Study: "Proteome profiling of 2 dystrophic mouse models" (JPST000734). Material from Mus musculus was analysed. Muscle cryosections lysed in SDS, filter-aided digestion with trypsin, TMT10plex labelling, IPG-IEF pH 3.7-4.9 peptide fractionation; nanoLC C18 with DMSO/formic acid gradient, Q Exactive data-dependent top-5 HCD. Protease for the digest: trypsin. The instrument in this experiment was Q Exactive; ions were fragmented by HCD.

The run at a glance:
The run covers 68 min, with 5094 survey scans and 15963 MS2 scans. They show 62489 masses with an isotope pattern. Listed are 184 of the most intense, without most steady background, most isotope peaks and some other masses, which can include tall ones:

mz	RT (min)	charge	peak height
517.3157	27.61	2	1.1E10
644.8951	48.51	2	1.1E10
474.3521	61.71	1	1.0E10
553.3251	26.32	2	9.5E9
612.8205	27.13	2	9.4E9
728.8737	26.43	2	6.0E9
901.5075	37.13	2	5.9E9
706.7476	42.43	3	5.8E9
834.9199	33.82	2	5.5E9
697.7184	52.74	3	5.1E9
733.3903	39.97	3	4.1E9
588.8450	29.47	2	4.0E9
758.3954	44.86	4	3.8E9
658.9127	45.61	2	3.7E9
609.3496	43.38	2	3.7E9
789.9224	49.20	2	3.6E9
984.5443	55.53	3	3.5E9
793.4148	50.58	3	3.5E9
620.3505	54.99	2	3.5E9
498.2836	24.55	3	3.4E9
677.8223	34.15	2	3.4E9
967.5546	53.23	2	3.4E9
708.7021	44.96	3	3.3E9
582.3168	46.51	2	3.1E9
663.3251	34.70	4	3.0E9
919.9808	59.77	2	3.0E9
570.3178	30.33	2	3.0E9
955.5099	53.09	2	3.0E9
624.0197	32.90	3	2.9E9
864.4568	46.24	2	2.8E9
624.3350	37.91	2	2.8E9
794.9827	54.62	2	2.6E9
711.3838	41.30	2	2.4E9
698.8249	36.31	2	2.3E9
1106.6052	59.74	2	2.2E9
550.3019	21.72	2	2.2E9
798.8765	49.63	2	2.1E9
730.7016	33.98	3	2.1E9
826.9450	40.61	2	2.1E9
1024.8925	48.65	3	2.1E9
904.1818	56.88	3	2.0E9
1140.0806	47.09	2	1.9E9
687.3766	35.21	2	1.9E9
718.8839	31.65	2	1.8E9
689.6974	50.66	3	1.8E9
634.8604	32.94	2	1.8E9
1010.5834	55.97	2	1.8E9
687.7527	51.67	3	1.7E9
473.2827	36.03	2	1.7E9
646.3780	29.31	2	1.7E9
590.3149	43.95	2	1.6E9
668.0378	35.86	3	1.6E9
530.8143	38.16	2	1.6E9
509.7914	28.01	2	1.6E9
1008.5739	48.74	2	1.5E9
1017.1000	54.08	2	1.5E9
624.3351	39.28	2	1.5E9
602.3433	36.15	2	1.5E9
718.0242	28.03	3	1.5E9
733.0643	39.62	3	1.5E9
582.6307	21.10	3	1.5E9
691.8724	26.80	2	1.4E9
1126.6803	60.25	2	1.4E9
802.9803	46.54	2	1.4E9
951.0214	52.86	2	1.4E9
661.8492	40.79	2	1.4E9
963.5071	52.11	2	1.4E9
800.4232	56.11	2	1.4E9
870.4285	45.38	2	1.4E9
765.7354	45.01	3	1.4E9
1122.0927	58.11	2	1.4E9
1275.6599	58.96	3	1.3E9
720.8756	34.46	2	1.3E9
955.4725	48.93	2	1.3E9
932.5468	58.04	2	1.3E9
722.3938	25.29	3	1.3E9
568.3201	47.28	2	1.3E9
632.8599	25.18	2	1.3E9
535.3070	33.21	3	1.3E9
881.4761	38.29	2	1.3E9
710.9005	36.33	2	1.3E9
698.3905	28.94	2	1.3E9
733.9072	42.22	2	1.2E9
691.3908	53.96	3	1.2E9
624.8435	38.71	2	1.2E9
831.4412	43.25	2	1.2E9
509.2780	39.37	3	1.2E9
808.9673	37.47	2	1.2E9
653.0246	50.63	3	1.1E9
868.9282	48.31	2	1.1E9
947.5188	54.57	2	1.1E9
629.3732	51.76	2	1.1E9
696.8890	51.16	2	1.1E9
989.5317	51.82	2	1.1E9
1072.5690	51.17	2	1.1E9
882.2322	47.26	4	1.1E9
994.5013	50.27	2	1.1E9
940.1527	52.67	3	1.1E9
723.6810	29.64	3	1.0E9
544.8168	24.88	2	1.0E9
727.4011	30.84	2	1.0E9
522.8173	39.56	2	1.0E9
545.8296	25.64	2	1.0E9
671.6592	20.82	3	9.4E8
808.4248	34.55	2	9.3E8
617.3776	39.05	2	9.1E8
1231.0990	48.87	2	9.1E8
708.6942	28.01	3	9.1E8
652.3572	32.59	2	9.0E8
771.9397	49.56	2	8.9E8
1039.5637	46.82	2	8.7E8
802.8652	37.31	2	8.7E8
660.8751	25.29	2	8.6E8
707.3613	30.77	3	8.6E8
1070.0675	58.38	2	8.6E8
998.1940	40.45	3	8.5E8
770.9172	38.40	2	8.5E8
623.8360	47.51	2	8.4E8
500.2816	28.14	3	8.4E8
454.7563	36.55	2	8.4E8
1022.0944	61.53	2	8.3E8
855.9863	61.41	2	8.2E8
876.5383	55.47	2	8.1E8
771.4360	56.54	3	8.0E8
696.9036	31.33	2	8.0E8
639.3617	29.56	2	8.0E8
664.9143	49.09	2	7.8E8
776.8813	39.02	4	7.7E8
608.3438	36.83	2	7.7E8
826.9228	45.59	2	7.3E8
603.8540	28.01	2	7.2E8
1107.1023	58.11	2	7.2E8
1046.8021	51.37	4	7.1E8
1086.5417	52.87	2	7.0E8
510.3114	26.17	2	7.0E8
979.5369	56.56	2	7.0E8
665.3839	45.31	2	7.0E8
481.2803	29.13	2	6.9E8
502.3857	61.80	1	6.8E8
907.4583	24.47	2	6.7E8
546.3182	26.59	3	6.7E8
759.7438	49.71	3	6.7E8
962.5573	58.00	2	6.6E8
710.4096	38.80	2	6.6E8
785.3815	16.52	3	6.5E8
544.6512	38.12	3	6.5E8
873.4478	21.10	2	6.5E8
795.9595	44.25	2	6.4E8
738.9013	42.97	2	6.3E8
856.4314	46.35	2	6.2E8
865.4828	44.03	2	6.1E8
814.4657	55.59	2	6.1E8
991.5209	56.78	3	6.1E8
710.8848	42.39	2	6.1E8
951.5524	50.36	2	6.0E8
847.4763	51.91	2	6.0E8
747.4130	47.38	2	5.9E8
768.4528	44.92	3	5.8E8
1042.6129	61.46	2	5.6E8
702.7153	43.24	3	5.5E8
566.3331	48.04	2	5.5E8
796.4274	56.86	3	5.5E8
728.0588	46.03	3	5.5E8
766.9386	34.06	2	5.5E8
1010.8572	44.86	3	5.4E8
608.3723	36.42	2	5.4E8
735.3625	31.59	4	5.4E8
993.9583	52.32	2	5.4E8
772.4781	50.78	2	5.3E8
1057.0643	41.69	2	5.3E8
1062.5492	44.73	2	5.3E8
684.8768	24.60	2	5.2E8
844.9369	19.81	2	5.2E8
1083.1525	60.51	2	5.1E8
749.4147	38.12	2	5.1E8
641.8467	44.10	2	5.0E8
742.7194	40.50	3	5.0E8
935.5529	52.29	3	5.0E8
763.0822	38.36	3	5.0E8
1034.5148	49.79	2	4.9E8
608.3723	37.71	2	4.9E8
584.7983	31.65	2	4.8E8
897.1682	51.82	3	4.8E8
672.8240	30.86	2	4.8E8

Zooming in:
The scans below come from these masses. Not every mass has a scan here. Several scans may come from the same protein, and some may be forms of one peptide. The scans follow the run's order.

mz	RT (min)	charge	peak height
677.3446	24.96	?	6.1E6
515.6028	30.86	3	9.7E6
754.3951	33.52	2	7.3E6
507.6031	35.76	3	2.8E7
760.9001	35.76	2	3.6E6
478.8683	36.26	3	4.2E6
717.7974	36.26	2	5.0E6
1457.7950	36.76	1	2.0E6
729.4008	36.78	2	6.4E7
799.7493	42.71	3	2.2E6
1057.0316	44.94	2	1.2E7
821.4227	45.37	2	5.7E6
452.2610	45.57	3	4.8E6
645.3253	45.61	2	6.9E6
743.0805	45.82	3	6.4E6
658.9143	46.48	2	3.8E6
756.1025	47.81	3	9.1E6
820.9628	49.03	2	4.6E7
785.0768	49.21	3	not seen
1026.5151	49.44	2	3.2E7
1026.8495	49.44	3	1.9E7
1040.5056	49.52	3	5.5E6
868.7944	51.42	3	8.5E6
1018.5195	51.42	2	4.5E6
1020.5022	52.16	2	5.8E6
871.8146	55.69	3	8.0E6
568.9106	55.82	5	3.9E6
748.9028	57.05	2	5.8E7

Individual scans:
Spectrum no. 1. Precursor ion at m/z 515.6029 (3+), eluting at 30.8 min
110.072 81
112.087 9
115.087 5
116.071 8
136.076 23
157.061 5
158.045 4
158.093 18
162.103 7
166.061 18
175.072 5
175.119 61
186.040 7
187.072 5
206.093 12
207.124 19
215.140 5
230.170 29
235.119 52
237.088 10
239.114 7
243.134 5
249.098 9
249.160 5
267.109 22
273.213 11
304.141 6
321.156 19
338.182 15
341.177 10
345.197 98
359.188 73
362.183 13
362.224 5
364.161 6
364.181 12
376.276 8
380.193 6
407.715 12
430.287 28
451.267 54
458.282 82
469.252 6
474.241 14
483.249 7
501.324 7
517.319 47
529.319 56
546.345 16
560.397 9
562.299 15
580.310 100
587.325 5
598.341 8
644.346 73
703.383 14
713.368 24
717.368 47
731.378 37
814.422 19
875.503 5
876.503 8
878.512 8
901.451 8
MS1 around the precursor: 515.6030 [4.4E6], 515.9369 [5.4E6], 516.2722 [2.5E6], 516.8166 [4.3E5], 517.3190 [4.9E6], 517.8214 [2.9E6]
Likeliest peptide: (+229.16)-DIAN(+0.98)SPHELYR
Match probability: 0.99
Protein: Collagen alpha-2(VI) chain (Col6a2, Q02788)
Peak labels: 580.310 -> y4, 345.197 -> b1, 458.282 -> b2, 110.072 -> imm. H, 644.346 -> b4, 359.188 -> y5^2+, 175.119 -> y1, 529.319 -> b3, 451.267 -> y3, 235.119 -> PH internal, 717.368 -> y5, 731.378 -> b5, 230.170 -> intact tag, 430.287 -> a2, 713.368 -> b5-18, 136.076 -> imm. Y, 267.109 -> HE internal, 321.156 -> y2-17, 207.124 -> PH-28 internal, 814.422 -> y6, 158.093 -> y1-17, 562.299 -> y4-18, 338.182 -> y2, 703.383 -> a5, 474.241 -> b7-18^2+, 362.183 -> HEL-18 internal, 407.715 -> y6^2+, 249.098 -> HE-18 internal, 112.087 -> imm. R-17, 901.451 -> y7, 483.249 -> b7^2+, 501.324 -> a3, 239.114 -> HE-28 internal, 380.193 -> HEL internal, 364.161 -> PHE internal, 187.072 -> AN(+0.98) internal, 215.140 -> EL-28 internal, 243.134 -> EL internal

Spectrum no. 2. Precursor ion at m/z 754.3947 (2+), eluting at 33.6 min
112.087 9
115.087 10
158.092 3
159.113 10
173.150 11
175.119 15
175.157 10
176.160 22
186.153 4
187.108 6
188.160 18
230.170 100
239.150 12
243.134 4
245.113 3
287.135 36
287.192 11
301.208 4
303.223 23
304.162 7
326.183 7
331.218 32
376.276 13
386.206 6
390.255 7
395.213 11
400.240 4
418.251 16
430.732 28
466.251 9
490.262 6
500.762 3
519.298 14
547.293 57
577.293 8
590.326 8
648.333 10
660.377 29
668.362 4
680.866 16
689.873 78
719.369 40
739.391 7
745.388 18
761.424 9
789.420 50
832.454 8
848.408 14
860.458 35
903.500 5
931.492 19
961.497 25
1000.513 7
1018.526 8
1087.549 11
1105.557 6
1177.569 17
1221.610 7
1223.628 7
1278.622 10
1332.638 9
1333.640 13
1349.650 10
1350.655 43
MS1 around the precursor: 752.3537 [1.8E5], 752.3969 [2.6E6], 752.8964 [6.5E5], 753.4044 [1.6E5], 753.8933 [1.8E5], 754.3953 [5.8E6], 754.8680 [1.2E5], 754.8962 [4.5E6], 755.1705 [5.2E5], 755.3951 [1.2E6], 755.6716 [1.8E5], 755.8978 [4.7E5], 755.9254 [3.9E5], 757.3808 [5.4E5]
Likeliest peptide: (+229.16)-TSELEAASSVRE
Match probability: 0.99
Protein: Titin (Ttn, A2ASS6)
Peak labels: 230.170 -> intact tag, 547.293 -> b3, 789.420 -> b5, 719.369 -> y7, 287.135 -> y2-17, 860.458 -> b6, 331.218 -> b1, 660.377 -> b4, 961.497 -> y9, 303.223 -> a1, 931.492 -> b7, 745.388 -> precursor-18^2+, 1177.569 -> y11, 680.866 -> b11^2+, 418.251 -> b2, 848.408 -> y8, 519.298 -> a3, 1087.549 -> b9-18, 159.113 -> SV-28 internal, 648.333 -> y6, 112.087 -> imm. R-17, 761.424 -> a5, 1018.526 -> b8, 577.293 -> y5, 1000.513 -> b8-18, 390.255 -> a2, 304.162 -> y2, 490.262 -> y4, 187.108 -> SV internal, 1105.557 -> b9, 386.206 -> y3-17, 903.500 -> a7, 243.134 -> EL internal, 400.240 -> b2-18

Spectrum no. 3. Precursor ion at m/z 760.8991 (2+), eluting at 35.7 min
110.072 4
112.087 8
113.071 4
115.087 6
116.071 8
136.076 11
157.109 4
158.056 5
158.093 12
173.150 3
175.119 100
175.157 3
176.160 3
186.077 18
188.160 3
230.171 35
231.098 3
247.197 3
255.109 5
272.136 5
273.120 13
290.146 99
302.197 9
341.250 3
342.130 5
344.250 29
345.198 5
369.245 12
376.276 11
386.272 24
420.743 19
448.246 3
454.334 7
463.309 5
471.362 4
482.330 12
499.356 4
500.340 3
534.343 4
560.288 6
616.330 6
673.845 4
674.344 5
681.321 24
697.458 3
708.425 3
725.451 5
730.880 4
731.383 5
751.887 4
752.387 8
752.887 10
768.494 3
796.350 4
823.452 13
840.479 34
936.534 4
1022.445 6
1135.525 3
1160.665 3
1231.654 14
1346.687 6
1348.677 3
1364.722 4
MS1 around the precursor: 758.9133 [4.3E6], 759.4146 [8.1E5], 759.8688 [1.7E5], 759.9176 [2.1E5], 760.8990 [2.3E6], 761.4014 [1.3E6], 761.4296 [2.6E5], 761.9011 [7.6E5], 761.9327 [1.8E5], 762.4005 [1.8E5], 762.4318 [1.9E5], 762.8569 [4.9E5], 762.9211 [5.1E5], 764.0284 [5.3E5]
Likeliest peptide: (+229.16)-RLPEDLYN(+0.98)DR
Match probability: 0.99
Protein: Cytochrome b-c1 complex subunit 7 (Uqcrb, Q9D855)
Peak labels: 175.119 -> y1, 290.146 -> y2, 230.171 -> intact tag, 840.479 -> b5, 681.321 -> y5, 386.272 -> b1, 420.743 -> b5^2+, 1231.654 -> b8, 823.452 -> b5-17, 273.120 -> y2-17, 158.093 -> y1-17, 482.330 -> b2-17, 136.076 -> imm. Y, 752.887 -> precursor-17^2+ iso1, 752.387 -> precursor-17^2+, 112.087 -> imm. R-17, 1022.445 -> y8, 616.330 -> b8^2+, 1346.687 -> b9, 674.344 -> b9^2+ iso1, 725.451 -> b4, 272.136 -> y2-18, 342.130 -> PED internal, 673.845 -> b9^2+, 157.109 -> y1-18, 796.350 -> y6, 471.362 -> a2, 499.356 -> b2, 936.534 -> b6-17, 1135.525 -> y9, 708.425 -> b4-17, 697.458 -> a4

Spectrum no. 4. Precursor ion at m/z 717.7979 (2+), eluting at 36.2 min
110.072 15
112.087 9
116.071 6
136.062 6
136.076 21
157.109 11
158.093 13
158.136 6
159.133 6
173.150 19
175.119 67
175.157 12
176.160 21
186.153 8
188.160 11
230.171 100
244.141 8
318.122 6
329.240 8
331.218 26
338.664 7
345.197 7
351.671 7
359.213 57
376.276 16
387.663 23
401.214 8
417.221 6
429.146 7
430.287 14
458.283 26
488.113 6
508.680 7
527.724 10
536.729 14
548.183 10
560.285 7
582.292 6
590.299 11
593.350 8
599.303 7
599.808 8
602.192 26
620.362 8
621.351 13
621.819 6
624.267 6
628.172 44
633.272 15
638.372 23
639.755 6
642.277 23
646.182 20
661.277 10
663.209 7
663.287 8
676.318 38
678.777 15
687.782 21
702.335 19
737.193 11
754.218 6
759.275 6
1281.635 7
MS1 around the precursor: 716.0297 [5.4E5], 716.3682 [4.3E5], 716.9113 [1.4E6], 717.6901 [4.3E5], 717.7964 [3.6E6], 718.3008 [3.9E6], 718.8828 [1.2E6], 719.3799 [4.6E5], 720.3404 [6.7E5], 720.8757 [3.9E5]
Likeliest peptide: (+229.16)-EVYDYYC(+57.02)R + a calcium ion in place of two protons (+37.947 Da) (site open)
Match probability: 0.90
Protein: Titin (Ttn, A2ASS6)
Peak labels: 230.171 -> intact tag, 175.119 -> y1, 359.213 -> b1, 458.283 -> b2, 331.218 -> a1, 136.076 -> imm. Y, 430.287 -> a2, 158.093 -> y1-17, 621.351 -> b3, 157.109 -> y1-18, 661.277 -> y4, 112.087 -> imm. R-17, 593.350 -> a3, 318.122 -> y2-17

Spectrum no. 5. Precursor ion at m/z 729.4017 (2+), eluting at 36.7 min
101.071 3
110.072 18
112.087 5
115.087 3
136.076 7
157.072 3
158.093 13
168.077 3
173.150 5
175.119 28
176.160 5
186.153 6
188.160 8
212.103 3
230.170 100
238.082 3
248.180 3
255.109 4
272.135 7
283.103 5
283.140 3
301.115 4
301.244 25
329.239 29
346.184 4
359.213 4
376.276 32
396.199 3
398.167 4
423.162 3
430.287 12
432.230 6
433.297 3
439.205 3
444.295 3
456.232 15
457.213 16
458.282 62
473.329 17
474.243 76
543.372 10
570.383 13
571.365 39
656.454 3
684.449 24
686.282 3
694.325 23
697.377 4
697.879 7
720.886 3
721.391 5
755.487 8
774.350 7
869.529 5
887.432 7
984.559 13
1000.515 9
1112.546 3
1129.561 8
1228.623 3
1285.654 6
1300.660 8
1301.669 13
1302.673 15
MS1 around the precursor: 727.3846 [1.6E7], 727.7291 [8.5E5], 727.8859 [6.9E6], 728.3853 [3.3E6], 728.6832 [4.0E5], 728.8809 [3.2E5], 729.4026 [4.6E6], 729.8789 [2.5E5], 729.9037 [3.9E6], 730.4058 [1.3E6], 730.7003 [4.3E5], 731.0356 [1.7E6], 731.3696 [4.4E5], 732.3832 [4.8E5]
Likeliest peptide: (+229.16)-VEIIANDQGNR
Match probability: 0.99
Protein: Heat shock cognate 71 kDa protein (Hspa8, P63017) (or a close relative)
Peak labels: 230.170 -> intact tag, 474.243 -> y4, 458.282 -> b2, 571.365 -> b3, 329.239 -> b1, 175.119 -> y1, 301.244 -> a1, 684.449 -> b4, 457.213 -> y4-17, 456.232 -> y4-18, 158.093 -> y1-17, 984.559 -> b7, 430.287 -> a2, 543.372 -> a3, 1000.515 -> y9, 755.487 -> b5, 1129.561 -> y10, 774.350 -> y7, 887.432 -> y8, 272.135 -> y2-17, 112.087 -> imm. R-17, 869.529 -> b6, 721.391 -> precursor-17^2+ iso1, 301.115 -> AND internal, 346.184 -> y3, 720.886 -> precursor-17^2+, 101.071 -> imm. Q, 686.282 -> y6-17, 656.454 -> a4

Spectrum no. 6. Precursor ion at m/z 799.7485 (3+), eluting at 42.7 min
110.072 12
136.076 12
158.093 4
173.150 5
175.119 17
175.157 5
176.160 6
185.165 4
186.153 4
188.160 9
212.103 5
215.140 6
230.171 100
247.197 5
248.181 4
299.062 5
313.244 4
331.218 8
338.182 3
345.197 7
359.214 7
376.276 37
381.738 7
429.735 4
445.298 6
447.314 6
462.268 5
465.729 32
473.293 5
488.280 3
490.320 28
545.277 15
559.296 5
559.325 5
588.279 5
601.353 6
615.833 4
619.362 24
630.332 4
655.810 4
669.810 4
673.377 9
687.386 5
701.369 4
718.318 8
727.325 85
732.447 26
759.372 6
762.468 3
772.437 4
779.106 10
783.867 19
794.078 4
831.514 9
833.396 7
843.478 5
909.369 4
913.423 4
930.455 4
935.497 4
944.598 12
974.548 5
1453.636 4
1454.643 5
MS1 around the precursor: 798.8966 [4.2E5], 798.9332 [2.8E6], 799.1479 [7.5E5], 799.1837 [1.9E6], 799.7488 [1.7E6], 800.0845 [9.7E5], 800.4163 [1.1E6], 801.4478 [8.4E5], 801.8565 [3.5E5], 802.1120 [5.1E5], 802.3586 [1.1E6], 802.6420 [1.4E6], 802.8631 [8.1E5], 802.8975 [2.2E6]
Likeliest peptide: (+229.16)-EADRNDSGTYDLVLENK(+229.16)
Match probability: 0.99
Protein: Titin (Ttn, A2ASS6)
Peak labels: 230.171 -> intact tag, 727.325 -> b11^2+, 376.276 -> y1, 465.729 -> b6^2+, 490.320 -> y2, 732.447 -> y4, 619.362 -> y3, 783.867 -> b12^2+, 545.277 -> b3, 944.598 -> y6, 136.076 -> imm. Y, 831.514 -> y5, 718.318 -> b11-18^2+, 331.218 -> a1, 833.396 -> b13^2+, 359.214 -> b1, 601.353 -> y3-18, 473.293 -> y2-17, 1454.643 -> b11 iso1, 588.279 -> b9^2+, 930.455 -> b6, 913.423 -> b6-17, 1453.636 -> b11, 669.810 -> b10^2+, 794.078 -> precursor-17^3+

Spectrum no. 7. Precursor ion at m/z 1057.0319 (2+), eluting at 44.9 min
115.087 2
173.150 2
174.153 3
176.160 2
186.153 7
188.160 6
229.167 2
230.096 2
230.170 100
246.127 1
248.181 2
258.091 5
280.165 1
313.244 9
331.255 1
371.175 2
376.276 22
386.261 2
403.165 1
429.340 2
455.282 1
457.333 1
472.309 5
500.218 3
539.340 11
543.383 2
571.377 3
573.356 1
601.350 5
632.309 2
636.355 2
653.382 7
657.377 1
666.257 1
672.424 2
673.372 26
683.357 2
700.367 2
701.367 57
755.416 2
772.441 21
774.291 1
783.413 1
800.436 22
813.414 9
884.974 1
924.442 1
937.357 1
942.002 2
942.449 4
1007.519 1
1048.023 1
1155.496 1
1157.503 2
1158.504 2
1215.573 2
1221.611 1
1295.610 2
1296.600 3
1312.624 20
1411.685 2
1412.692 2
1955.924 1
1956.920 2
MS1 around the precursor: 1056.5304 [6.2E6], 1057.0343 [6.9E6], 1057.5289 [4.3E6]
Likeliest peptide: (+229.16)-ENK(+100.02)VPC(+57.02)LEC(+57.02)NYK(+229.16) at M+1
Match probability: 0.90
Protein: Titin (Ttn, A2ASS6)
Peak labels: 230.170 -> intact tag, 701.367 -> b3, 673.372 -> a3, 800.436 -> b4, 376.276 -> y1, 772.441 -> a4, 1312.624 -> y8, 539.340 -> y2, 813.414 -> y4, 653.382 -> y3, 258.091 -> PC(+57.02) internal, 942.449 -> y5, 500.218 -> PC(+57.02)LE internal, 371.175 -> PC(+57.02)L internal, 636.355 -> y3-17, 1412.692 -> y9 iso1, 230.096 -> PC(+57.02)-28 internal, 1411.685 -> y9, 1215.573 -> y7, 683.357 -> b3-18, 1048.023 -> precursor-17^2+, 403.165 -> C(+57.02)LE internal, 924.442 -> y5-18, 774.291 -> PC(+57.02)LEC(+57.02)N internal, 783.413 -> b4-17

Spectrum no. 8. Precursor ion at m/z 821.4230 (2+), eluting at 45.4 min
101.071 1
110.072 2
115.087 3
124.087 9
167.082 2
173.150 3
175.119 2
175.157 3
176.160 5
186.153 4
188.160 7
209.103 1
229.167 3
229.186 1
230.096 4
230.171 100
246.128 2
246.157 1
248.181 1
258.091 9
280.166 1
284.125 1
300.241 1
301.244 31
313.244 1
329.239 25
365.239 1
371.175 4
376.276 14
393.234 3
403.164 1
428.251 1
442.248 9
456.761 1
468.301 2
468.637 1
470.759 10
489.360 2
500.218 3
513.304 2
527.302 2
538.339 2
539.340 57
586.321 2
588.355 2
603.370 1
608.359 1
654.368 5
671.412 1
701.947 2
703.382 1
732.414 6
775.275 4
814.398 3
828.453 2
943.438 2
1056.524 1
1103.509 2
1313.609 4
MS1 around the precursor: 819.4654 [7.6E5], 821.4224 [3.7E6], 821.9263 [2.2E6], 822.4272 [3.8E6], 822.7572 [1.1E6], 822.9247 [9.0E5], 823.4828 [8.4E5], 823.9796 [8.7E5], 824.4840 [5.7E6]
Likeliest peptide: (+229.16)-VPC(+57.02)LEC(+57.02)N(+0.98)YK(+229.16)
Match probability: 0.99
Protein: Titin (Ttn, A2ASS6)
Peak labels: 230.171 -> intact tag, 539.340 -> y2, 301.244 -> a1, 329.239 -> b1, 376.276 -> y1, 654.368 -> y3, 1313.609 -> y8, 775.275 -> PC(+57.02)LEC(+57.02)N(+0.98) internal, 371.175 -> PC(+57.02)L internal, 814.398 -> y4, 500.218 -> PC(+57.02)LE internal, 1103.509 -> b7, 943.438 -> y5, 828.453 -> b5, 586.321 -> b3, 1056.524 -> y6, 403.164 -> C(+57.02)LE internal

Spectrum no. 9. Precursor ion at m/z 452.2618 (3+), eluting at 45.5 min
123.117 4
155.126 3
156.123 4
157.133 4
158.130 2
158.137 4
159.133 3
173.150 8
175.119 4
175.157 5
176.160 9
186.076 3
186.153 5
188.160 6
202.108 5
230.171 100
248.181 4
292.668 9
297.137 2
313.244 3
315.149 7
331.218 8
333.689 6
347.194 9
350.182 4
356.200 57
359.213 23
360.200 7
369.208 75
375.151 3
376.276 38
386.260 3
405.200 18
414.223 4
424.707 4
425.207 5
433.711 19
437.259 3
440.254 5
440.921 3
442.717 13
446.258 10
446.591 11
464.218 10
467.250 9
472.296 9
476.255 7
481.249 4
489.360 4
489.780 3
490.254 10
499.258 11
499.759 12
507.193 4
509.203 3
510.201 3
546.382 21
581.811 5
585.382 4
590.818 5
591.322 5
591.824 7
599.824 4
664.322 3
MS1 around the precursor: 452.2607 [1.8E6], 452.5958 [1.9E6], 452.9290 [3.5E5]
Likeliest peptide: (+229.16)-EIIADGLK(+229.16) and a calcium ion in place of two protons (+37.947 Da), position not fixed by the fragments
Match probability: 0.90
Protein: Titin (Ttn, A2ASS6)
Peak labels: 230.171 -> intact tag, 376.276 -> y1, 359.213 -> b1, 546.382 -> y3, 446.591 -> precursor-18^3+ iso1, 446.258 -> precursor-18^3+, 472.296 -> b2, 331.218 -> a1, 489.360 -> y2, 350.182 -> y4^2+, 585.382 -> b3, 489.780 -> y7-18^2+

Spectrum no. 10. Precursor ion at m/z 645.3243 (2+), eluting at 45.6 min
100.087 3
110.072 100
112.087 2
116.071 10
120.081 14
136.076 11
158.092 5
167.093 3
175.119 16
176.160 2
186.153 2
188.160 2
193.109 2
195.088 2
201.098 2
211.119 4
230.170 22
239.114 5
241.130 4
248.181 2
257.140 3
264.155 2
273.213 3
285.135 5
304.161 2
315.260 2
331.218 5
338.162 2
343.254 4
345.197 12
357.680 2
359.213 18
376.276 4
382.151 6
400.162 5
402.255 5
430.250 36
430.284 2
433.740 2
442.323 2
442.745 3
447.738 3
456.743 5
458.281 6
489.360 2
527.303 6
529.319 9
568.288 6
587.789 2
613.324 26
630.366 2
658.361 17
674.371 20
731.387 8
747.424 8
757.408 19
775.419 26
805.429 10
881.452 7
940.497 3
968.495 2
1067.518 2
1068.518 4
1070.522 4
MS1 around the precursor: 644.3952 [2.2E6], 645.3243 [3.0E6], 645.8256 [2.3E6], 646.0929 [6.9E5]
Likeliest peptide: (+229.16)-DLAEFYM(+15.99)R
Match probability: 0.99
Protein: Trafficking protein particle complex subunit 10 (Trappc10, Q3TLI0)
Peak labels: 613.324 -> precursor-64^2+, 230.170 -> intact tag, 658.361 -> b4, 175.119 -> y1, 120.081 -> imm. F, 345.197 -> b1, 136.076 -> imm. Y, 805.429 -> b5, 529.319 -> b3, 881.452 -> y7-64, 458.281 -> b2, 568.288 -> y4-64, 158.092 -> y1-17, 940.497 -> a6, 112.087 -> imm. R-17, 630.366 -> a4, 968.495 -> b6, 430.284 -> a2

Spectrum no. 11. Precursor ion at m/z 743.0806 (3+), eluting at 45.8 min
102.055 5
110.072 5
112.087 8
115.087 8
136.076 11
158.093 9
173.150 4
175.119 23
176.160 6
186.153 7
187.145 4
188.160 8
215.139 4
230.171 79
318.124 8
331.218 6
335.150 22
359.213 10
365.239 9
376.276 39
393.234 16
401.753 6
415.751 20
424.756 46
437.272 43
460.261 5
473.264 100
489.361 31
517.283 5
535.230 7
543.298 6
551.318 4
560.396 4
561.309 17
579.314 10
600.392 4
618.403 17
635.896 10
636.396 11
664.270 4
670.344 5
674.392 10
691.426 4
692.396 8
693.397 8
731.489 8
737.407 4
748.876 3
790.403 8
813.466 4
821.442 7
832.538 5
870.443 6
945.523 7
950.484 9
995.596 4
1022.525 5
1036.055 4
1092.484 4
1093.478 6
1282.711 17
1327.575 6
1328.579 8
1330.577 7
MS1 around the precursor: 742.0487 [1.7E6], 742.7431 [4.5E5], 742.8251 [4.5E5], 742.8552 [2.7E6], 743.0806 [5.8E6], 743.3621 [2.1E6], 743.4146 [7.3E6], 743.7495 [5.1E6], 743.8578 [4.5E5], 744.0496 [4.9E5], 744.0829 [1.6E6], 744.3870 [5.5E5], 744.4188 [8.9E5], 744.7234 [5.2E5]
Likeliest peptide: (+229.16)-ETTIRDTGEYTLELK(+229.16)
Match probability: 0.99
Protein: Titin (Ttn, A2ASS6)
Peak labels: 473.264 -> b6^2+, 230.171 -> intact tag, 376.276 -> y1, 489.361 -> y2, 415.751 -> b5^2+, 618.403 -> y3, 561.309 -> b3, 1282.711 -> y9, 136.076 -> imm. Y, 359.213 -> b1, 674.392 -> b4, 731.489 -> y4, 112.087 -> imm. R-17, 945.523 -> b6, 331.218 -> a1, 543.298 -> b3-18, 832.538 -> y5, 460.261 -> b2, 102.055 -> imm. E, 215.139 -> TI internal, 187.145 -> TI-28 internal, 995.596 -> y6, 813.466 -> b5-17, 600.392 -> y3-18, 737.407 -> precursor-17^3+, 748.876 -> b11^2+

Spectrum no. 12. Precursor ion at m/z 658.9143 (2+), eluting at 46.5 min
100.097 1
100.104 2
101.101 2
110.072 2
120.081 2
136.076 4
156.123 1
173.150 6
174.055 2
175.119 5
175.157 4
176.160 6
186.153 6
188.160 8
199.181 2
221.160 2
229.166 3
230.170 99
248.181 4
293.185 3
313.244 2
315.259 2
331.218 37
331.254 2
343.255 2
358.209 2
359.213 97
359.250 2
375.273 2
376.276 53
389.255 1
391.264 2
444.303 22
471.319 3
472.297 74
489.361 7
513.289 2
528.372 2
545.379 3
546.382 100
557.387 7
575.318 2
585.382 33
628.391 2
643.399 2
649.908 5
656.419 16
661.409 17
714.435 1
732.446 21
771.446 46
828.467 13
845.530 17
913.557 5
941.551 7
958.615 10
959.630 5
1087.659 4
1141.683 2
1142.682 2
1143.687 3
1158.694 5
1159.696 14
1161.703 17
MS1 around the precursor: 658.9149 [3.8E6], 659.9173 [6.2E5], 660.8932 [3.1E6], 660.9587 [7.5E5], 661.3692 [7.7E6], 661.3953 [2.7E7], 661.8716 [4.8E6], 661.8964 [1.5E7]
Relative to scan 9, this peptide measures about 37.95 Da lighter. Shared peaks include that scan's b1, b2, b3, y1, y2 and y3.
Likeliest peptide: (+229.16)-EIIADGLK(+229.16)
Match probability: 0.99
Protein: Titin (Ttn, A2ASS6)
Peak labels: 546.382 -> y3, 230.170 -> intact tag, 359.213 -> b1, 472.297 -> b2, 376.276 -> y1, 771.446 -> b5, 331.218 -> a1, 585.382 -> b3, 444.303 -> a2, 732.446 -> y5, 845.530 -> y6, 661.409 -> y4, 656.419 -> b4, 828.467 -> b6, 958.615 -> y7, 557.387 -> a3, 941.551 -> b7, 489.361 -> y2, 913.557 -> a7, 649.908 -> precursor-18^2+, 358.209 -> y5-17^2+, 528.372 -> y3-18, 359.250 -> y1-17, 643.399 -> y4-18, 714.435 -> y5-18

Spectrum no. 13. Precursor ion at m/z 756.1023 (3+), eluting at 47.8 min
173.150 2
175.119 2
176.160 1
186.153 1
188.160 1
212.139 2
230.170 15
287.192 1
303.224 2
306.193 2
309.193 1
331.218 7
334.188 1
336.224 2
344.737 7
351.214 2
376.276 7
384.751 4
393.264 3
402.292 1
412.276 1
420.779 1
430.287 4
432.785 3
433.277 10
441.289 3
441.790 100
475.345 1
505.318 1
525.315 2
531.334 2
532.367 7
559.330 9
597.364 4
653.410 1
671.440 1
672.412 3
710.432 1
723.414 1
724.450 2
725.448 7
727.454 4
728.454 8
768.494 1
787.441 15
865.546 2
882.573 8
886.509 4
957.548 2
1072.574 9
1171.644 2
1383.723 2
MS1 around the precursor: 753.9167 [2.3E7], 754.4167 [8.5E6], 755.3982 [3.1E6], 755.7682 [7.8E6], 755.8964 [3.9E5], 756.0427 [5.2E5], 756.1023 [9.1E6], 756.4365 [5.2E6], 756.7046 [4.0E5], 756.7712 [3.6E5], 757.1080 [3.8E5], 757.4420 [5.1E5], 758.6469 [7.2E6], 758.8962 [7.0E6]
Likeliest peptide: (+229.16)-TVELDVADVPDPPRGVK(+229.16) at M+1
Match probability: 0.99
Protein: Titin (Ttn, A2ASS6)
Peak labels: 441.790 -> y6^2+, 230.170 -> intact tag, 787.441 -> b5, 433.277 -> y6-17^2+, 1072.574 -> b8, 559.330 -> b3, 882.573 -> y6, 532.367 -> y3, 376.276 -> y1, 331.218 -> b1, 344.737 -> y4^2+, 430.287 -> b2, 886.509 -> b6, 384.751 -> y5-17^2+, 597.364 -> y9^2+, 672.412 -> b4, 393.264 -> y5^2+, 303.224 -> a1, 336.224 -> y4-17^2+, 351.214 -> PPR internal, 957.548 -> b7, 865.546 -> y6-17, 1383.723 -> b11, 1171.644 -> b9, 531.334 -> a3, 402.292 -> a2, 768.494 -> y5-17, 475.345 -> y2, 412.276 -> b2-18, 671.440 -> y4-17

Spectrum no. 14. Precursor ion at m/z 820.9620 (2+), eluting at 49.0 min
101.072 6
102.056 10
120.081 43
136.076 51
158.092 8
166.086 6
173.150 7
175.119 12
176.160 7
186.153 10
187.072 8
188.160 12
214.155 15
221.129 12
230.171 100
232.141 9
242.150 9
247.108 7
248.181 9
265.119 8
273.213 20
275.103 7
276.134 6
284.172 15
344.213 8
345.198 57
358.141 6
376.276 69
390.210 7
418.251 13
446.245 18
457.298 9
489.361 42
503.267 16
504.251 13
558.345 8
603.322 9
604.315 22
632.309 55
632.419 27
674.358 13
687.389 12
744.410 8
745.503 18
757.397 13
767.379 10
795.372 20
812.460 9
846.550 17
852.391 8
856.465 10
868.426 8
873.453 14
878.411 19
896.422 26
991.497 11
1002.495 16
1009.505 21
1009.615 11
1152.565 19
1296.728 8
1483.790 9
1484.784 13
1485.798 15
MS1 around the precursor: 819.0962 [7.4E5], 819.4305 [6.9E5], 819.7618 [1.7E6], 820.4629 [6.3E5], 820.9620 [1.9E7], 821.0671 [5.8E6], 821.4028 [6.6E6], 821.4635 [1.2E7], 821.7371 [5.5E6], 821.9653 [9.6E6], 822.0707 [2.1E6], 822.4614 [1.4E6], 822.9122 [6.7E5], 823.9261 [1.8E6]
Likeliest peptide: (+229.16)-DTGEYTLE(+14.02)LK(+229.16)
Match probability: 0.90
Protein: Titin (Ttn, A2ASS6)
Peak labels: 230.171 -> intact tag, 376.276 -> y1, 345.198 -> b1, 632.309 -> b4, 136.076 -> imm. Y, 489.361 -> y2, 632.419 -> y3, 896.422 -> b6, 604.315 -> a4, 1009.505 -> b7, 795.372 -> b5, 1152.565 -> b8, 878.411 -> b6-18, 446.245 -> b2, 745.503 -> y4, 846.550 -> y5, 503.267 -> b3, 418.251 -> a2, 991.497 -> b7-18, 1009.615 -> y6, 102.056 -> imm. E, 767.379 -> a5, 868.426 -> a6, 187.072 -> GE internal, 1296.728 -> y9, 265.119 -> YT internal, 247.108 -> YT-18 internal

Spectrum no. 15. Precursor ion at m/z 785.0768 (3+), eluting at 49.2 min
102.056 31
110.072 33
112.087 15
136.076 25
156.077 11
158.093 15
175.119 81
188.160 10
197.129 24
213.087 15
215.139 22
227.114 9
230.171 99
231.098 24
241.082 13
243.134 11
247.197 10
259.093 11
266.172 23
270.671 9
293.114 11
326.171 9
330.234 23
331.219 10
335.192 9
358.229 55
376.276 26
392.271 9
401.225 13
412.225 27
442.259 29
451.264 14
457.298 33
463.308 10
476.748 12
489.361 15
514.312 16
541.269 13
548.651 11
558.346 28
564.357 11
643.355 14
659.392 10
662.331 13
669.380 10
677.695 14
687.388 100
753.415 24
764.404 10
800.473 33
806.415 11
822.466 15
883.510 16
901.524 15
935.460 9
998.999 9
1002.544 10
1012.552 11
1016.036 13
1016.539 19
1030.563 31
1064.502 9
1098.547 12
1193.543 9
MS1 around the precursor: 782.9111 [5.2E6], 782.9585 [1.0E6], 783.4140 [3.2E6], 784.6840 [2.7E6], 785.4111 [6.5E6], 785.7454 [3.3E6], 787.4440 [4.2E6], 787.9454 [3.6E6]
Likeliest peptide: (+229.16)-QVTEITEIEEEYEISRR
Match probability: 0.99
Protein: Titin (Ttn, A2ASS6)
Peak labels: 687.388 -> b4, 230.171 -> intact tag, 175.119 -> y1, 358.229 -> b1, 800.473 -> b5, 457.298 -> b2, 1030.563 -> b7, 102.056 -> imm. E, 558.346 -> b3, 412.225 -> y6^2+, 136.076 -> imm. Y, 231.098 -> TE internal, 197.129 -> IT-18 internal, 266.172 -> y4^2+, 330.234 -> a1, 215.139 -> IT internal, 883.510 -> b6-18, 514.312 -> y4-17, 901.524 -> b6, 112.087 -> imm. R-17, 213.087 -> TE-18 internal, 158.093 -> y1-17, 643.355 -> y5-17, 541.269 -> y8^2+, 662.331 -> y10^2+, 241.082 -> EE-18 internal, 401.225 -> y3-17, 476.748 -> y7^2+, 259.093 -> EE internal, 293.114 -> EY internal, 243.134 -> EI internal, 1012.552 -> b7-18, 806.415 -> y6-17, 669.380 -> b4-18, 331.219 -> y2, 659.392 -> a4, 1064.502 -> y8-17, 1193.543 -> y9-17, 935.460 -> y7-17

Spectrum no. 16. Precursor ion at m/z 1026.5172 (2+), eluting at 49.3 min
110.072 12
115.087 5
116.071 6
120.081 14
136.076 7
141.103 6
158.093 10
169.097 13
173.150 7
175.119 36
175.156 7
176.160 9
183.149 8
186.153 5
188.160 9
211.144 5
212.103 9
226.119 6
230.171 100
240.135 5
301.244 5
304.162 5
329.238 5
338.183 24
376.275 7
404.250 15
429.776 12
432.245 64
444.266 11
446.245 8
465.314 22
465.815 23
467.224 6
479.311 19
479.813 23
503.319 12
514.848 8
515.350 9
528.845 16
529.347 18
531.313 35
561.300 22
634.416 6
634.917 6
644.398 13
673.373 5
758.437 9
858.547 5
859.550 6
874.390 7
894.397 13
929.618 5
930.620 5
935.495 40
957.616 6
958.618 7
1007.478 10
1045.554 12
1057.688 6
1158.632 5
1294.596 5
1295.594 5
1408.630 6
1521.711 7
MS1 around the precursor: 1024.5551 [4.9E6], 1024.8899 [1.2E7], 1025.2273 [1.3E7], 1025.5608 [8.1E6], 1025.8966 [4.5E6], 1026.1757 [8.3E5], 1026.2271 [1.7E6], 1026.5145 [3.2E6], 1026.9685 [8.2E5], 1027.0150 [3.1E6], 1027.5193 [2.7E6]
Likeliest peptide: (+229.16)-W(+15.99)VLNGTELPNSEEYR
Match probability: 0.90
Protein: Titin (Ttn, A2ASS6)
Peak labels: 230.171 -> intact tag, 432.245 -> b1, 175.119 -> y1, 531.313 -> b2, 338.183 -> y2, 404.250 -> a1, 644.398 -> b3, 894.397 -> y7, 1045.554 -> b7, 503.319 -> a2, 158.093 -> y1-17, 1007.478 -> y8, 758.437 -> b4, 1521.711 -> y13, 136.076 -> imm. Y, 1408.630 -> y12, 467.224 -> y3, 1295.594 -> y11 iso1, 1158.632 -> b8, 1294.596 -> y11

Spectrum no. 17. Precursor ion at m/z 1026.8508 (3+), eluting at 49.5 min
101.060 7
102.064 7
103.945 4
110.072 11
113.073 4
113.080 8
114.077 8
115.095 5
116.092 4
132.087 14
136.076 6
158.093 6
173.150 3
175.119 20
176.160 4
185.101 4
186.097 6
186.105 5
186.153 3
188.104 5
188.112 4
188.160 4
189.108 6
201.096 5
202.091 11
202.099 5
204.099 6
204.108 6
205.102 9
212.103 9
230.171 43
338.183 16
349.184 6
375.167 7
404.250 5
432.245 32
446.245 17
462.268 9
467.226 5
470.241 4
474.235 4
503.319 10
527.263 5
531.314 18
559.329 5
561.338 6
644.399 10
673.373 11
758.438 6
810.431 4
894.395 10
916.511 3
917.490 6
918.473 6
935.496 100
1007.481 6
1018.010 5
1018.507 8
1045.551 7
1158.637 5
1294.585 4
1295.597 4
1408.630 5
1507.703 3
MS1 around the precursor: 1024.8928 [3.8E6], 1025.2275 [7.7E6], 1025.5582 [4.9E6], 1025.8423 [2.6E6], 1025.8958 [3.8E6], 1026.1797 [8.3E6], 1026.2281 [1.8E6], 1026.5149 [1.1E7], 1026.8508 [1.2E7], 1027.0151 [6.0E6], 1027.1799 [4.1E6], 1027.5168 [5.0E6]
Likeliest peptide: (+229.16)-AN(+0.98)IAGATDVK(+100.02)WVLNGTELPNSEEYR at M+1
Match probability: 0.30
Competing matches: none of these (confidence 0.70)
Protein: Titin (Ttn, A2ASS6), if the peptide is right
Peak labels: 230.171 -> intact tag, 175.119 -> y1, 338.183 -> y2, 894.395 -> y7, 1007.481 -> y8, 158.093 -> y1-17, 136.076 -> imm. Y, 467.226 -> y3, 1408.630 -> y12, 1295.597 -> y11 iso1, 1294.585 -> y11

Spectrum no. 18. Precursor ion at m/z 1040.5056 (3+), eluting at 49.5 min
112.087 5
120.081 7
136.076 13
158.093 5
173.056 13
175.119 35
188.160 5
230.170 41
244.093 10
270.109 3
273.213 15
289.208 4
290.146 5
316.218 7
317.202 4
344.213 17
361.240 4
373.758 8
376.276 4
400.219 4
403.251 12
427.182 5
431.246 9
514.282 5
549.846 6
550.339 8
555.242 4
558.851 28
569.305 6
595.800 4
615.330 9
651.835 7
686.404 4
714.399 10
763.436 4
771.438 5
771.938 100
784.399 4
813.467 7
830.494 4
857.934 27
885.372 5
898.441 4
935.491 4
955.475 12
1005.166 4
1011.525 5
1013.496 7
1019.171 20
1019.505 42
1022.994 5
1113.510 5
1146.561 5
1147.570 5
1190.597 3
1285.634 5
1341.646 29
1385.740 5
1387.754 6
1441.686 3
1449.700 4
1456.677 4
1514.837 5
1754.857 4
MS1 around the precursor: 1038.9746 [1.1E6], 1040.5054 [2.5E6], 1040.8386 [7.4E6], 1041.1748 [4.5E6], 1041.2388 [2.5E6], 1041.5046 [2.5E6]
Likeliest peptide: (+229.16)-NSM(+15.99)TVVW(+31.99)DRPTVDGGSEINGYFLER
Match probability: 0.35
Competing matches: none of these (confidence 0.65)
Protein: Titin (Ttn, A2ASS6), if the peptide is right
Peak labels: 1019.505 -> precursor-64^3+ iso1, 230.170 -> intact tag, 175.119 -> y1, 1341.646 -> y12, 1019.171 -> precursor-64^3+, 344.213 -> b1, 136.076 -> imm. Y, 955.475 -> y17^2+, 403.251 -> a2, 714.399 -> b5-64, 431.246 -> b2, 615.330 -> b4-64, 813.467 -> b6-64, 120.081 -> imm. F, 316.218 -> a1, 1147.570 -> b8-64 iso1, 1011.525 -> y8, 514.282 -> b3-64, 112.087 -> imm. R-17, 1113.510 -> y19-17^2+, 158.093 -> y1-17, 1146.561 -> b8-64, 784.399 -> y6, 898.441 -> y7, 1456.677 -> y13, 400.219 -> y3-17

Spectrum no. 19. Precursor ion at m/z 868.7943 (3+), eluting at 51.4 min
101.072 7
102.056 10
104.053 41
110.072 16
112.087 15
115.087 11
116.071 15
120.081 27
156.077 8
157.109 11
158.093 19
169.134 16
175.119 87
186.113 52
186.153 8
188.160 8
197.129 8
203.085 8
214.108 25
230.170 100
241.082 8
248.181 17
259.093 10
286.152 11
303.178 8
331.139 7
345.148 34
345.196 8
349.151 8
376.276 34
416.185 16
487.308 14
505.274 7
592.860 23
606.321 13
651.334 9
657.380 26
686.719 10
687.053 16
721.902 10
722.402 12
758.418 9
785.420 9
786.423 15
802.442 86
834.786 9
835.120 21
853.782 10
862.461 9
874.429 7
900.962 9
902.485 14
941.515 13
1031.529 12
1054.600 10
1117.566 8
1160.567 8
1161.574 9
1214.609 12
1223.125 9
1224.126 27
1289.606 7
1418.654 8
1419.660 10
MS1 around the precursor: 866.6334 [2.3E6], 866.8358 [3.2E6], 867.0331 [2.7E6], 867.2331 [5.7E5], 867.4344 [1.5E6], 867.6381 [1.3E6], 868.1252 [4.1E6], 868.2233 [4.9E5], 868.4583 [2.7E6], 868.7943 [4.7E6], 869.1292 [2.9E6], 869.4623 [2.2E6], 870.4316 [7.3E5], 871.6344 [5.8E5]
Likeliest peptide: (+229.16)-IMAEK(+100.02)EEEELLRPVTTTQR at M+2
Match probability: 0.90
Protein: Titin (Ttn, A2ASS6)
Peak labels: 230.170 -> intact tag, 175.119 -> y1, 802.442 -> y7, 104.053 -> imm. M, 657.380 -> y11^2+, 592.860 -> y10^2+, 158.093 -> y1-17, 169.134 -> PV-28 internal, 112.087 -> imm. R-17, 786.423 -> y13^2+, 902.485 -> b5, 606.321 -> y5, 941.515 -> y8-17, 1031.529 -> b6, 722.402 -> y12^2+ iso1, 286.152 -> y2-17, 157.109 -> y1-18, 721.902 -> y12^2+, 102.056 -> imm. E, 1054.600 -> y9-17, 1419.660 -> b9 iso1, 259.093 -> EE internal, 1161.574 -> b7 iso1, 900.962 -> b12^2+, 785.420 -> y7-17, 1418.654 -> b9, 203.085 -> MA internal, 1160.567 -> b7, 241.082 -> EE-18 internal, 197.129 -> PV internal, 303.178 -> y2, 505.274 -> y4, 101.072 -> imm. Q, 1289.606 -> b8

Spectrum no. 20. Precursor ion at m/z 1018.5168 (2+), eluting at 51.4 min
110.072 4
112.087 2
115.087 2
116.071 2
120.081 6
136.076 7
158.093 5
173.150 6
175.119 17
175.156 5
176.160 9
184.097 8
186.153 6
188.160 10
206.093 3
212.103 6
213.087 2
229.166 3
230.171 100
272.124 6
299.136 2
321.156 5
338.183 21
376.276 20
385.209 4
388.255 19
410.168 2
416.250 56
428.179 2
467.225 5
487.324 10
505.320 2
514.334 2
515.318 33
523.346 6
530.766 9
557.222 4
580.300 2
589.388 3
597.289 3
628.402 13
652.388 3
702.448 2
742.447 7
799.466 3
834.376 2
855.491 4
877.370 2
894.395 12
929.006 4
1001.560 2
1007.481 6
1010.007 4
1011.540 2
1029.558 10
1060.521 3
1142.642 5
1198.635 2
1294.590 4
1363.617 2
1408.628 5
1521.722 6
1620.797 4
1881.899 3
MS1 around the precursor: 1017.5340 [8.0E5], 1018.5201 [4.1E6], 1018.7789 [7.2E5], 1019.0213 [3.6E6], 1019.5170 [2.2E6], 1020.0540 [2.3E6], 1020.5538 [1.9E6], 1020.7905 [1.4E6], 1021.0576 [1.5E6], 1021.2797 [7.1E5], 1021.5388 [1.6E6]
Against scan 16, this peptide measures about 16.00 Da lighter. Recurring here: that scan's y1, y2, y3, y7, y8, y11, y12 and y13. Shifted by that mass: that scan's b1 to 416.250, b2 to 515.318, b3 to 628.402, b4 to 742.447, b7 to 1029.558.
Likeliest peptide: (+229.16)-WVLNGTELPNSEEYR
Match probability: 0.99
Protein: Titin (Ttn, A2ASS6)
Peak labels: 230.171 -> intact tag, 416.250 -> b1, 515.318 -> b2, 338.183 -> y2, 388.255 -> a1, 175.119 -> y1, 628.402 -> b3, 894.395 -> y7, 487.324 -> a2, 1029.558 -> b7, 742.447 -> b4, 136.076 -> imm. Y, 1007.481 -> y8, 212.103 -> PN internal, 1521.722 -> y13, 1142.642 -> b8, 1408.628 -> y12, 467.225 -> y3, 158.093 -> y1-17, 321.156 -> y2-17, 1010.007 -> precursor-17^2+, 1620.797 -> y14, 1294.590 -> y11, 557.222 -> PNSEE internal, 799.466 -> b5, 877.370 -> y7-17, 1001.560 -> a7, 112.087 -> imm. R-17, 428.179 -> PNSE internal, 299.136 -> PNS internal, 1011.540 -> b7-18

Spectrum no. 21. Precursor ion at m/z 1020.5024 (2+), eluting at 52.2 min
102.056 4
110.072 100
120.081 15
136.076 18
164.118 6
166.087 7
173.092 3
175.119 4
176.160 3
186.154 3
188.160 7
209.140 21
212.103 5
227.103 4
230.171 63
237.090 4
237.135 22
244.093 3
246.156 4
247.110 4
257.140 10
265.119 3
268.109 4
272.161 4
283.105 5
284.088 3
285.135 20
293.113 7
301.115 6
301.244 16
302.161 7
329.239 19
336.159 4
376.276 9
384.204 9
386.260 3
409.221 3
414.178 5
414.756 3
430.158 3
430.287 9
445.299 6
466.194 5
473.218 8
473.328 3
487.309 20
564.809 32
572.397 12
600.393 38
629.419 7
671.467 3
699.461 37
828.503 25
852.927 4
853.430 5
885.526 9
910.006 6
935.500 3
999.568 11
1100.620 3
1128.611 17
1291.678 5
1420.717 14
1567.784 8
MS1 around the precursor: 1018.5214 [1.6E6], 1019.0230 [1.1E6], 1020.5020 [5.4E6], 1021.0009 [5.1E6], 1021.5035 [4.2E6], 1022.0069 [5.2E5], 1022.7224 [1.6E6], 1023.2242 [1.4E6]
Likeliest peptide: (+229.16)-VTGLVEGNEYEFHVM(+15.99)A
Match probability: 0.99
Protein: Titin (Ttn, A2ASS6)
Peak labels: 110.072 -> imm. H, 230.171 -> intact tag, 600.393 -> b4, 699.461 -> b5, 828.503 -> b6, 237.135 -> HV internal, 209.140 -> HV-28 internal, 487.309 -> b3, 285.135 -> FH internal, 329.239 -> b1, 136.076 -> imm. Y, 1128.611 -> b9, 301.244 -> a1, 120.081 -> imm. F, 1420.717 -> b11, 572.397 -> a4, 999.568 -> b8, 257.140 -> FH-28 internal, 885.526 -> b7, 430.287 -> b2, 384.204 -> FHV internal, 1567.784 -> b12, 473.218 -> y4, 293.113 -> EY internal, 301.115 -> EGN internal, 853.430 -> b13^2+ iso1, 1291.678 -> b10, 414.178 -> EFH internal, 283.105 -> EGN-18 internal, 247.110 -> VM(+15.99) internal, 852.927 -> b13^2+, 237.090 -> y2, 102.056 -> imm. E, 336.159 -> y3, 272.161 -> y3-64, 430.158 -> EGNE internal, 1100.620 -> a9, 409.221 -> y4-64, 671.467 -> a5, 265.119 -> EY-28 internal, 244.093 -> NE internal, 173.092 -> y2-64

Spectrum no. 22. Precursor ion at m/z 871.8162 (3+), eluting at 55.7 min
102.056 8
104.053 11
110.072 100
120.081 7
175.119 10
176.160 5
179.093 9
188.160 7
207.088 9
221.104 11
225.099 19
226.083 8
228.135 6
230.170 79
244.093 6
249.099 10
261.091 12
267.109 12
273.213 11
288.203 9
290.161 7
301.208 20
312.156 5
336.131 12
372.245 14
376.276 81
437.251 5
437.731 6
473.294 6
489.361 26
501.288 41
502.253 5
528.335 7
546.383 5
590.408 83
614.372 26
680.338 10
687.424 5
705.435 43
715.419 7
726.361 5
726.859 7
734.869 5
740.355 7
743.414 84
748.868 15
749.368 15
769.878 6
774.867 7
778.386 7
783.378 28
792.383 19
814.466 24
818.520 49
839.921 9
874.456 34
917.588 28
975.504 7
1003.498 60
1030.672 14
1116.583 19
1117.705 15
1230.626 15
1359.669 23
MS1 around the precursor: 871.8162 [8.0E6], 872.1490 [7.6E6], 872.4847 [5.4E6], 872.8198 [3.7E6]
Likeliest peptide: (+229.16)-AAELEMELNEHSLVIDTLK(+229.16)
Match probability: 0.99
Protein: Prefoldin subunit 2 (Pfdn2, O70591)
Peak labels: 110.072 -> imm. H, 743.414 -> b5, 590.408 -> y3, 376.276 -> y1, 230.170 -> intact tag, 1003.498 -> b7, 818.520 -> y5, 705.435 -> y4, 501.288 -> b3, 874.456 -> b6, 917.588 -> y6, 783.378 -> b12-18^2+, 489.361 -> y2, 614.372 -> b4, 1359.669 -> b10, 301.208 -> b1, 792.383 -> b12^2+, 1116.583 -> b8, 225.099 -> HS internal, 1117.705 -> y8, 1230.626 -> b9, 749.368 -> b11^2+ iso1, 748.868 -> b11^2+, 372.245 -> b2, 1030.672 -> y7, 267.109 -> EH internal, 261.091 -> EM internal, 273.213 -> a1, 104.053 -> imm. M, 249.099 -> EH-18 internal, 207.088 -> HS-18 internal, 839.921 -> b13-18^2+, 102.056 -> imm. E, 226.083 -> NE-18 internal, 715.419 -> a5, 740.355 -> b11-17^2+, 975.504 -> a7, 473.294 -> a3, 244.093 -> NE internal, 228.135 -> LN internal, 687.424 -> y4-18, 437.251 -> HSLV internal

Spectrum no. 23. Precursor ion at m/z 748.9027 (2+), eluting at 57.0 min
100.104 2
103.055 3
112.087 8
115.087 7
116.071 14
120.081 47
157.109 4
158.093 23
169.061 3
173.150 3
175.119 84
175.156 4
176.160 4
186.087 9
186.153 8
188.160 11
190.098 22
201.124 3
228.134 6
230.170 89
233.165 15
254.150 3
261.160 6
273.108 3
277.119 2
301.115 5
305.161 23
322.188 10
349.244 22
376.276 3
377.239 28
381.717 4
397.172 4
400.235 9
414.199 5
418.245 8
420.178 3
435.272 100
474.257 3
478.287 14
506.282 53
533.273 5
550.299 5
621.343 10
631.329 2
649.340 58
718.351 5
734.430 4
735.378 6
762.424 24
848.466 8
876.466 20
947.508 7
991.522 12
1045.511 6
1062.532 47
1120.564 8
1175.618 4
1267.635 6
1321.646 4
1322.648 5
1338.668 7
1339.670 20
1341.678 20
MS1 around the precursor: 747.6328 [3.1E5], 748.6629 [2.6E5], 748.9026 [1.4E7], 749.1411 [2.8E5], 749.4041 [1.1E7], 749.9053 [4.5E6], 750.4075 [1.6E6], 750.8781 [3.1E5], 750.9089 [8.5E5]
Likeliest peptide: (+229.16)-FEE(+14.02)LNADLFR
Match probability: 0.90
Protein: Heat shock cognate 71 kDa protein (Hspa8, P63017) (or a close relative)
Peak labels: 435.272 -> y3, 230.170 -> intact tag, 175.119 -> y1, 649.340 -> b3, 506.282 -> b2, 120.081 -> imm. F, 1062.532 -> b7, 377.239 -> b1, 762.424 -> b4, 158.093 -> y1-17, 305.161 -> y2-17, 349.244 -> a1, 876.466 -> b5, 233.165 -> LF-28 internal, 478.287 -> a2, 991.522 -> y8, 322.188 -> y2, 186.087 -> NA internal, 112.087 -> imm. R-17, 1120.564 -> y9, 418.245 -> y3-17, 848.466 -> y7, 947.508 -> b6, 1045.511 -> b7-17, 261.160 -> LF internal, 228.134 -> LN internal, 735.378 -> y6, 718.351 -> y6-17, 414.199 -> LNAD internal, 550.299 -> y4, 301.115 -> NAD internal, 533.273 -> y4-17, 1175.618 -> b8, 734.430 -> a4, 157.109 -> y1-18, 273.108 -> EE(+14.02) internal, 631.329 -> b3-18

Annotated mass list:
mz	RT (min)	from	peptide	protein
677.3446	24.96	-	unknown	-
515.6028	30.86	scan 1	(+229.16)-DIAN(+0.98)SPHELYR	Col6a2
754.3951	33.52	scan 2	(+229.16)-TSELEAASSVRE	Ttn
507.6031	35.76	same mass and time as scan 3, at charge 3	(+229.16)-RLPEDLYN(+0.98)DR	Uqcrb
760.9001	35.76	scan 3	(+229.16)-RLPEDLYN(+0.98)DR	Uqcrb
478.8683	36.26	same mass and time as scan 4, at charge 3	(+229.16)-EVYDYYC(+57.02)R with a calcium ion in place of two protons (+37.947 Da) (unlocalised)	Ttn
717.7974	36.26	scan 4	(+229.16)-EVYDYYC(+57.02)R with a calcium ion in place of two protons (+37.947 Da) (unlocalised)	Ttn
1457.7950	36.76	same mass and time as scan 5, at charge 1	(+229.16)-VEIIANDQGNR	Hspa8 (or a close relative)
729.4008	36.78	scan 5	(+229.16)-VEIIANDQGNR	Hspa8 (or a close relative)
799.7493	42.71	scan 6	(+229.16)-EADRNDSGTYDLVLENK(+229.16)	Ttn
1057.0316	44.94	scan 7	(+229.16)-ENK(+100.02)VPC(+57.02)LEC(+57.02)NYK(+229.16) at M+1	Ttn
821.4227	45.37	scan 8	(+229.16)-VPC(+57.02)LEC(+57.02)N(+0.98)YK(+229.16)	Ttn
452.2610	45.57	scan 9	(+229.16)-EIIADGLK(+229.16) + a calcium ion in place of two protons (+37.947 Da) (site open)	Ttn
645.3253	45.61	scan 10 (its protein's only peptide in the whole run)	(+229.16)-DLAEFYM(+15.99)R	Trappc10 (rests on one peptide)
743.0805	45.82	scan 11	(+229.16)-ETTIRDTGEYTLELK(+229.16)	Ttn
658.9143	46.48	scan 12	(+229.16)-EIIADGLK(+229.16)	Ttn
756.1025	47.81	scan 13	(+229.16)-TVELDVADVPDPPRGVK(+229.16) at M+1	Ttn
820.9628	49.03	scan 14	(+229.16)-DTGEYTLE(+14.02)LK(+229.16)	Ttn
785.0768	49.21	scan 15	(+229.16)-QVTEITEIEEEYEISRR	Ttn
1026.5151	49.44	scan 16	(+229.16)-W(+15.99)VLNGTELPNSEEYR	Ttn
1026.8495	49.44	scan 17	(+229.16)-AN(+0.98)IAGATDVK(+100.02)WVLNGTELPNSEEYR at M+1 (only a guess)	Ttn, if the peptide is right
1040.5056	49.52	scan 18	(+229.16)-NSM(+15.99)TVVW(+31.99)DRPTVDGGSEINGYFLER (only a guess)	Ttn, if the peptide is right
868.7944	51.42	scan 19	(+229.16)-IMAEK(+100.02)EEEELLRPVTTTQR at M+2	Ttn
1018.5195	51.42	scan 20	(+229.16)-WVLNGTELPNSEEYR	Ttn
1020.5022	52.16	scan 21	(+229.16)-VTGLVEGNEYEFHVM(+15.99)A	Ttn
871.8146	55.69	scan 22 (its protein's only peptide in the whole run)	(+229.16)-AAELEMELNEHSLVIDTLK(+229.16)	Pfdn2 (rests on one peptide)
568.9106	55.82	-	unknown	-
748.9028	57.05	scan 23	(+229.16)-FEE(+14.02)LNADLFR	Hspa8 (or a close relative)

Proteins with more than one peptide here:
- Scans 2, 4, 6, 7, 8, 9, 11, 12, 13, 14, 15, 16, 19, 20 and 21: 13 peptides of Titin (Ttn, A2ASS6). These scans cover residues 30003-30018, 30679-30690, 31589-31603, 31985-32001, 32756-32763, 32902-32918, 33452-33459, 33985-34003, 34029-34045, 34291-34302 and 34859-34873 of its 35213 residues. Scans 17 and 18 may belong here too.
- Scans 5 and 23: 2 peptides of Heat shock cognate 71 kDa protein (Hspa8, P63017). These scans cover residues 26-36 and 302-311 of its 646 residues. Each could also come from a close relative.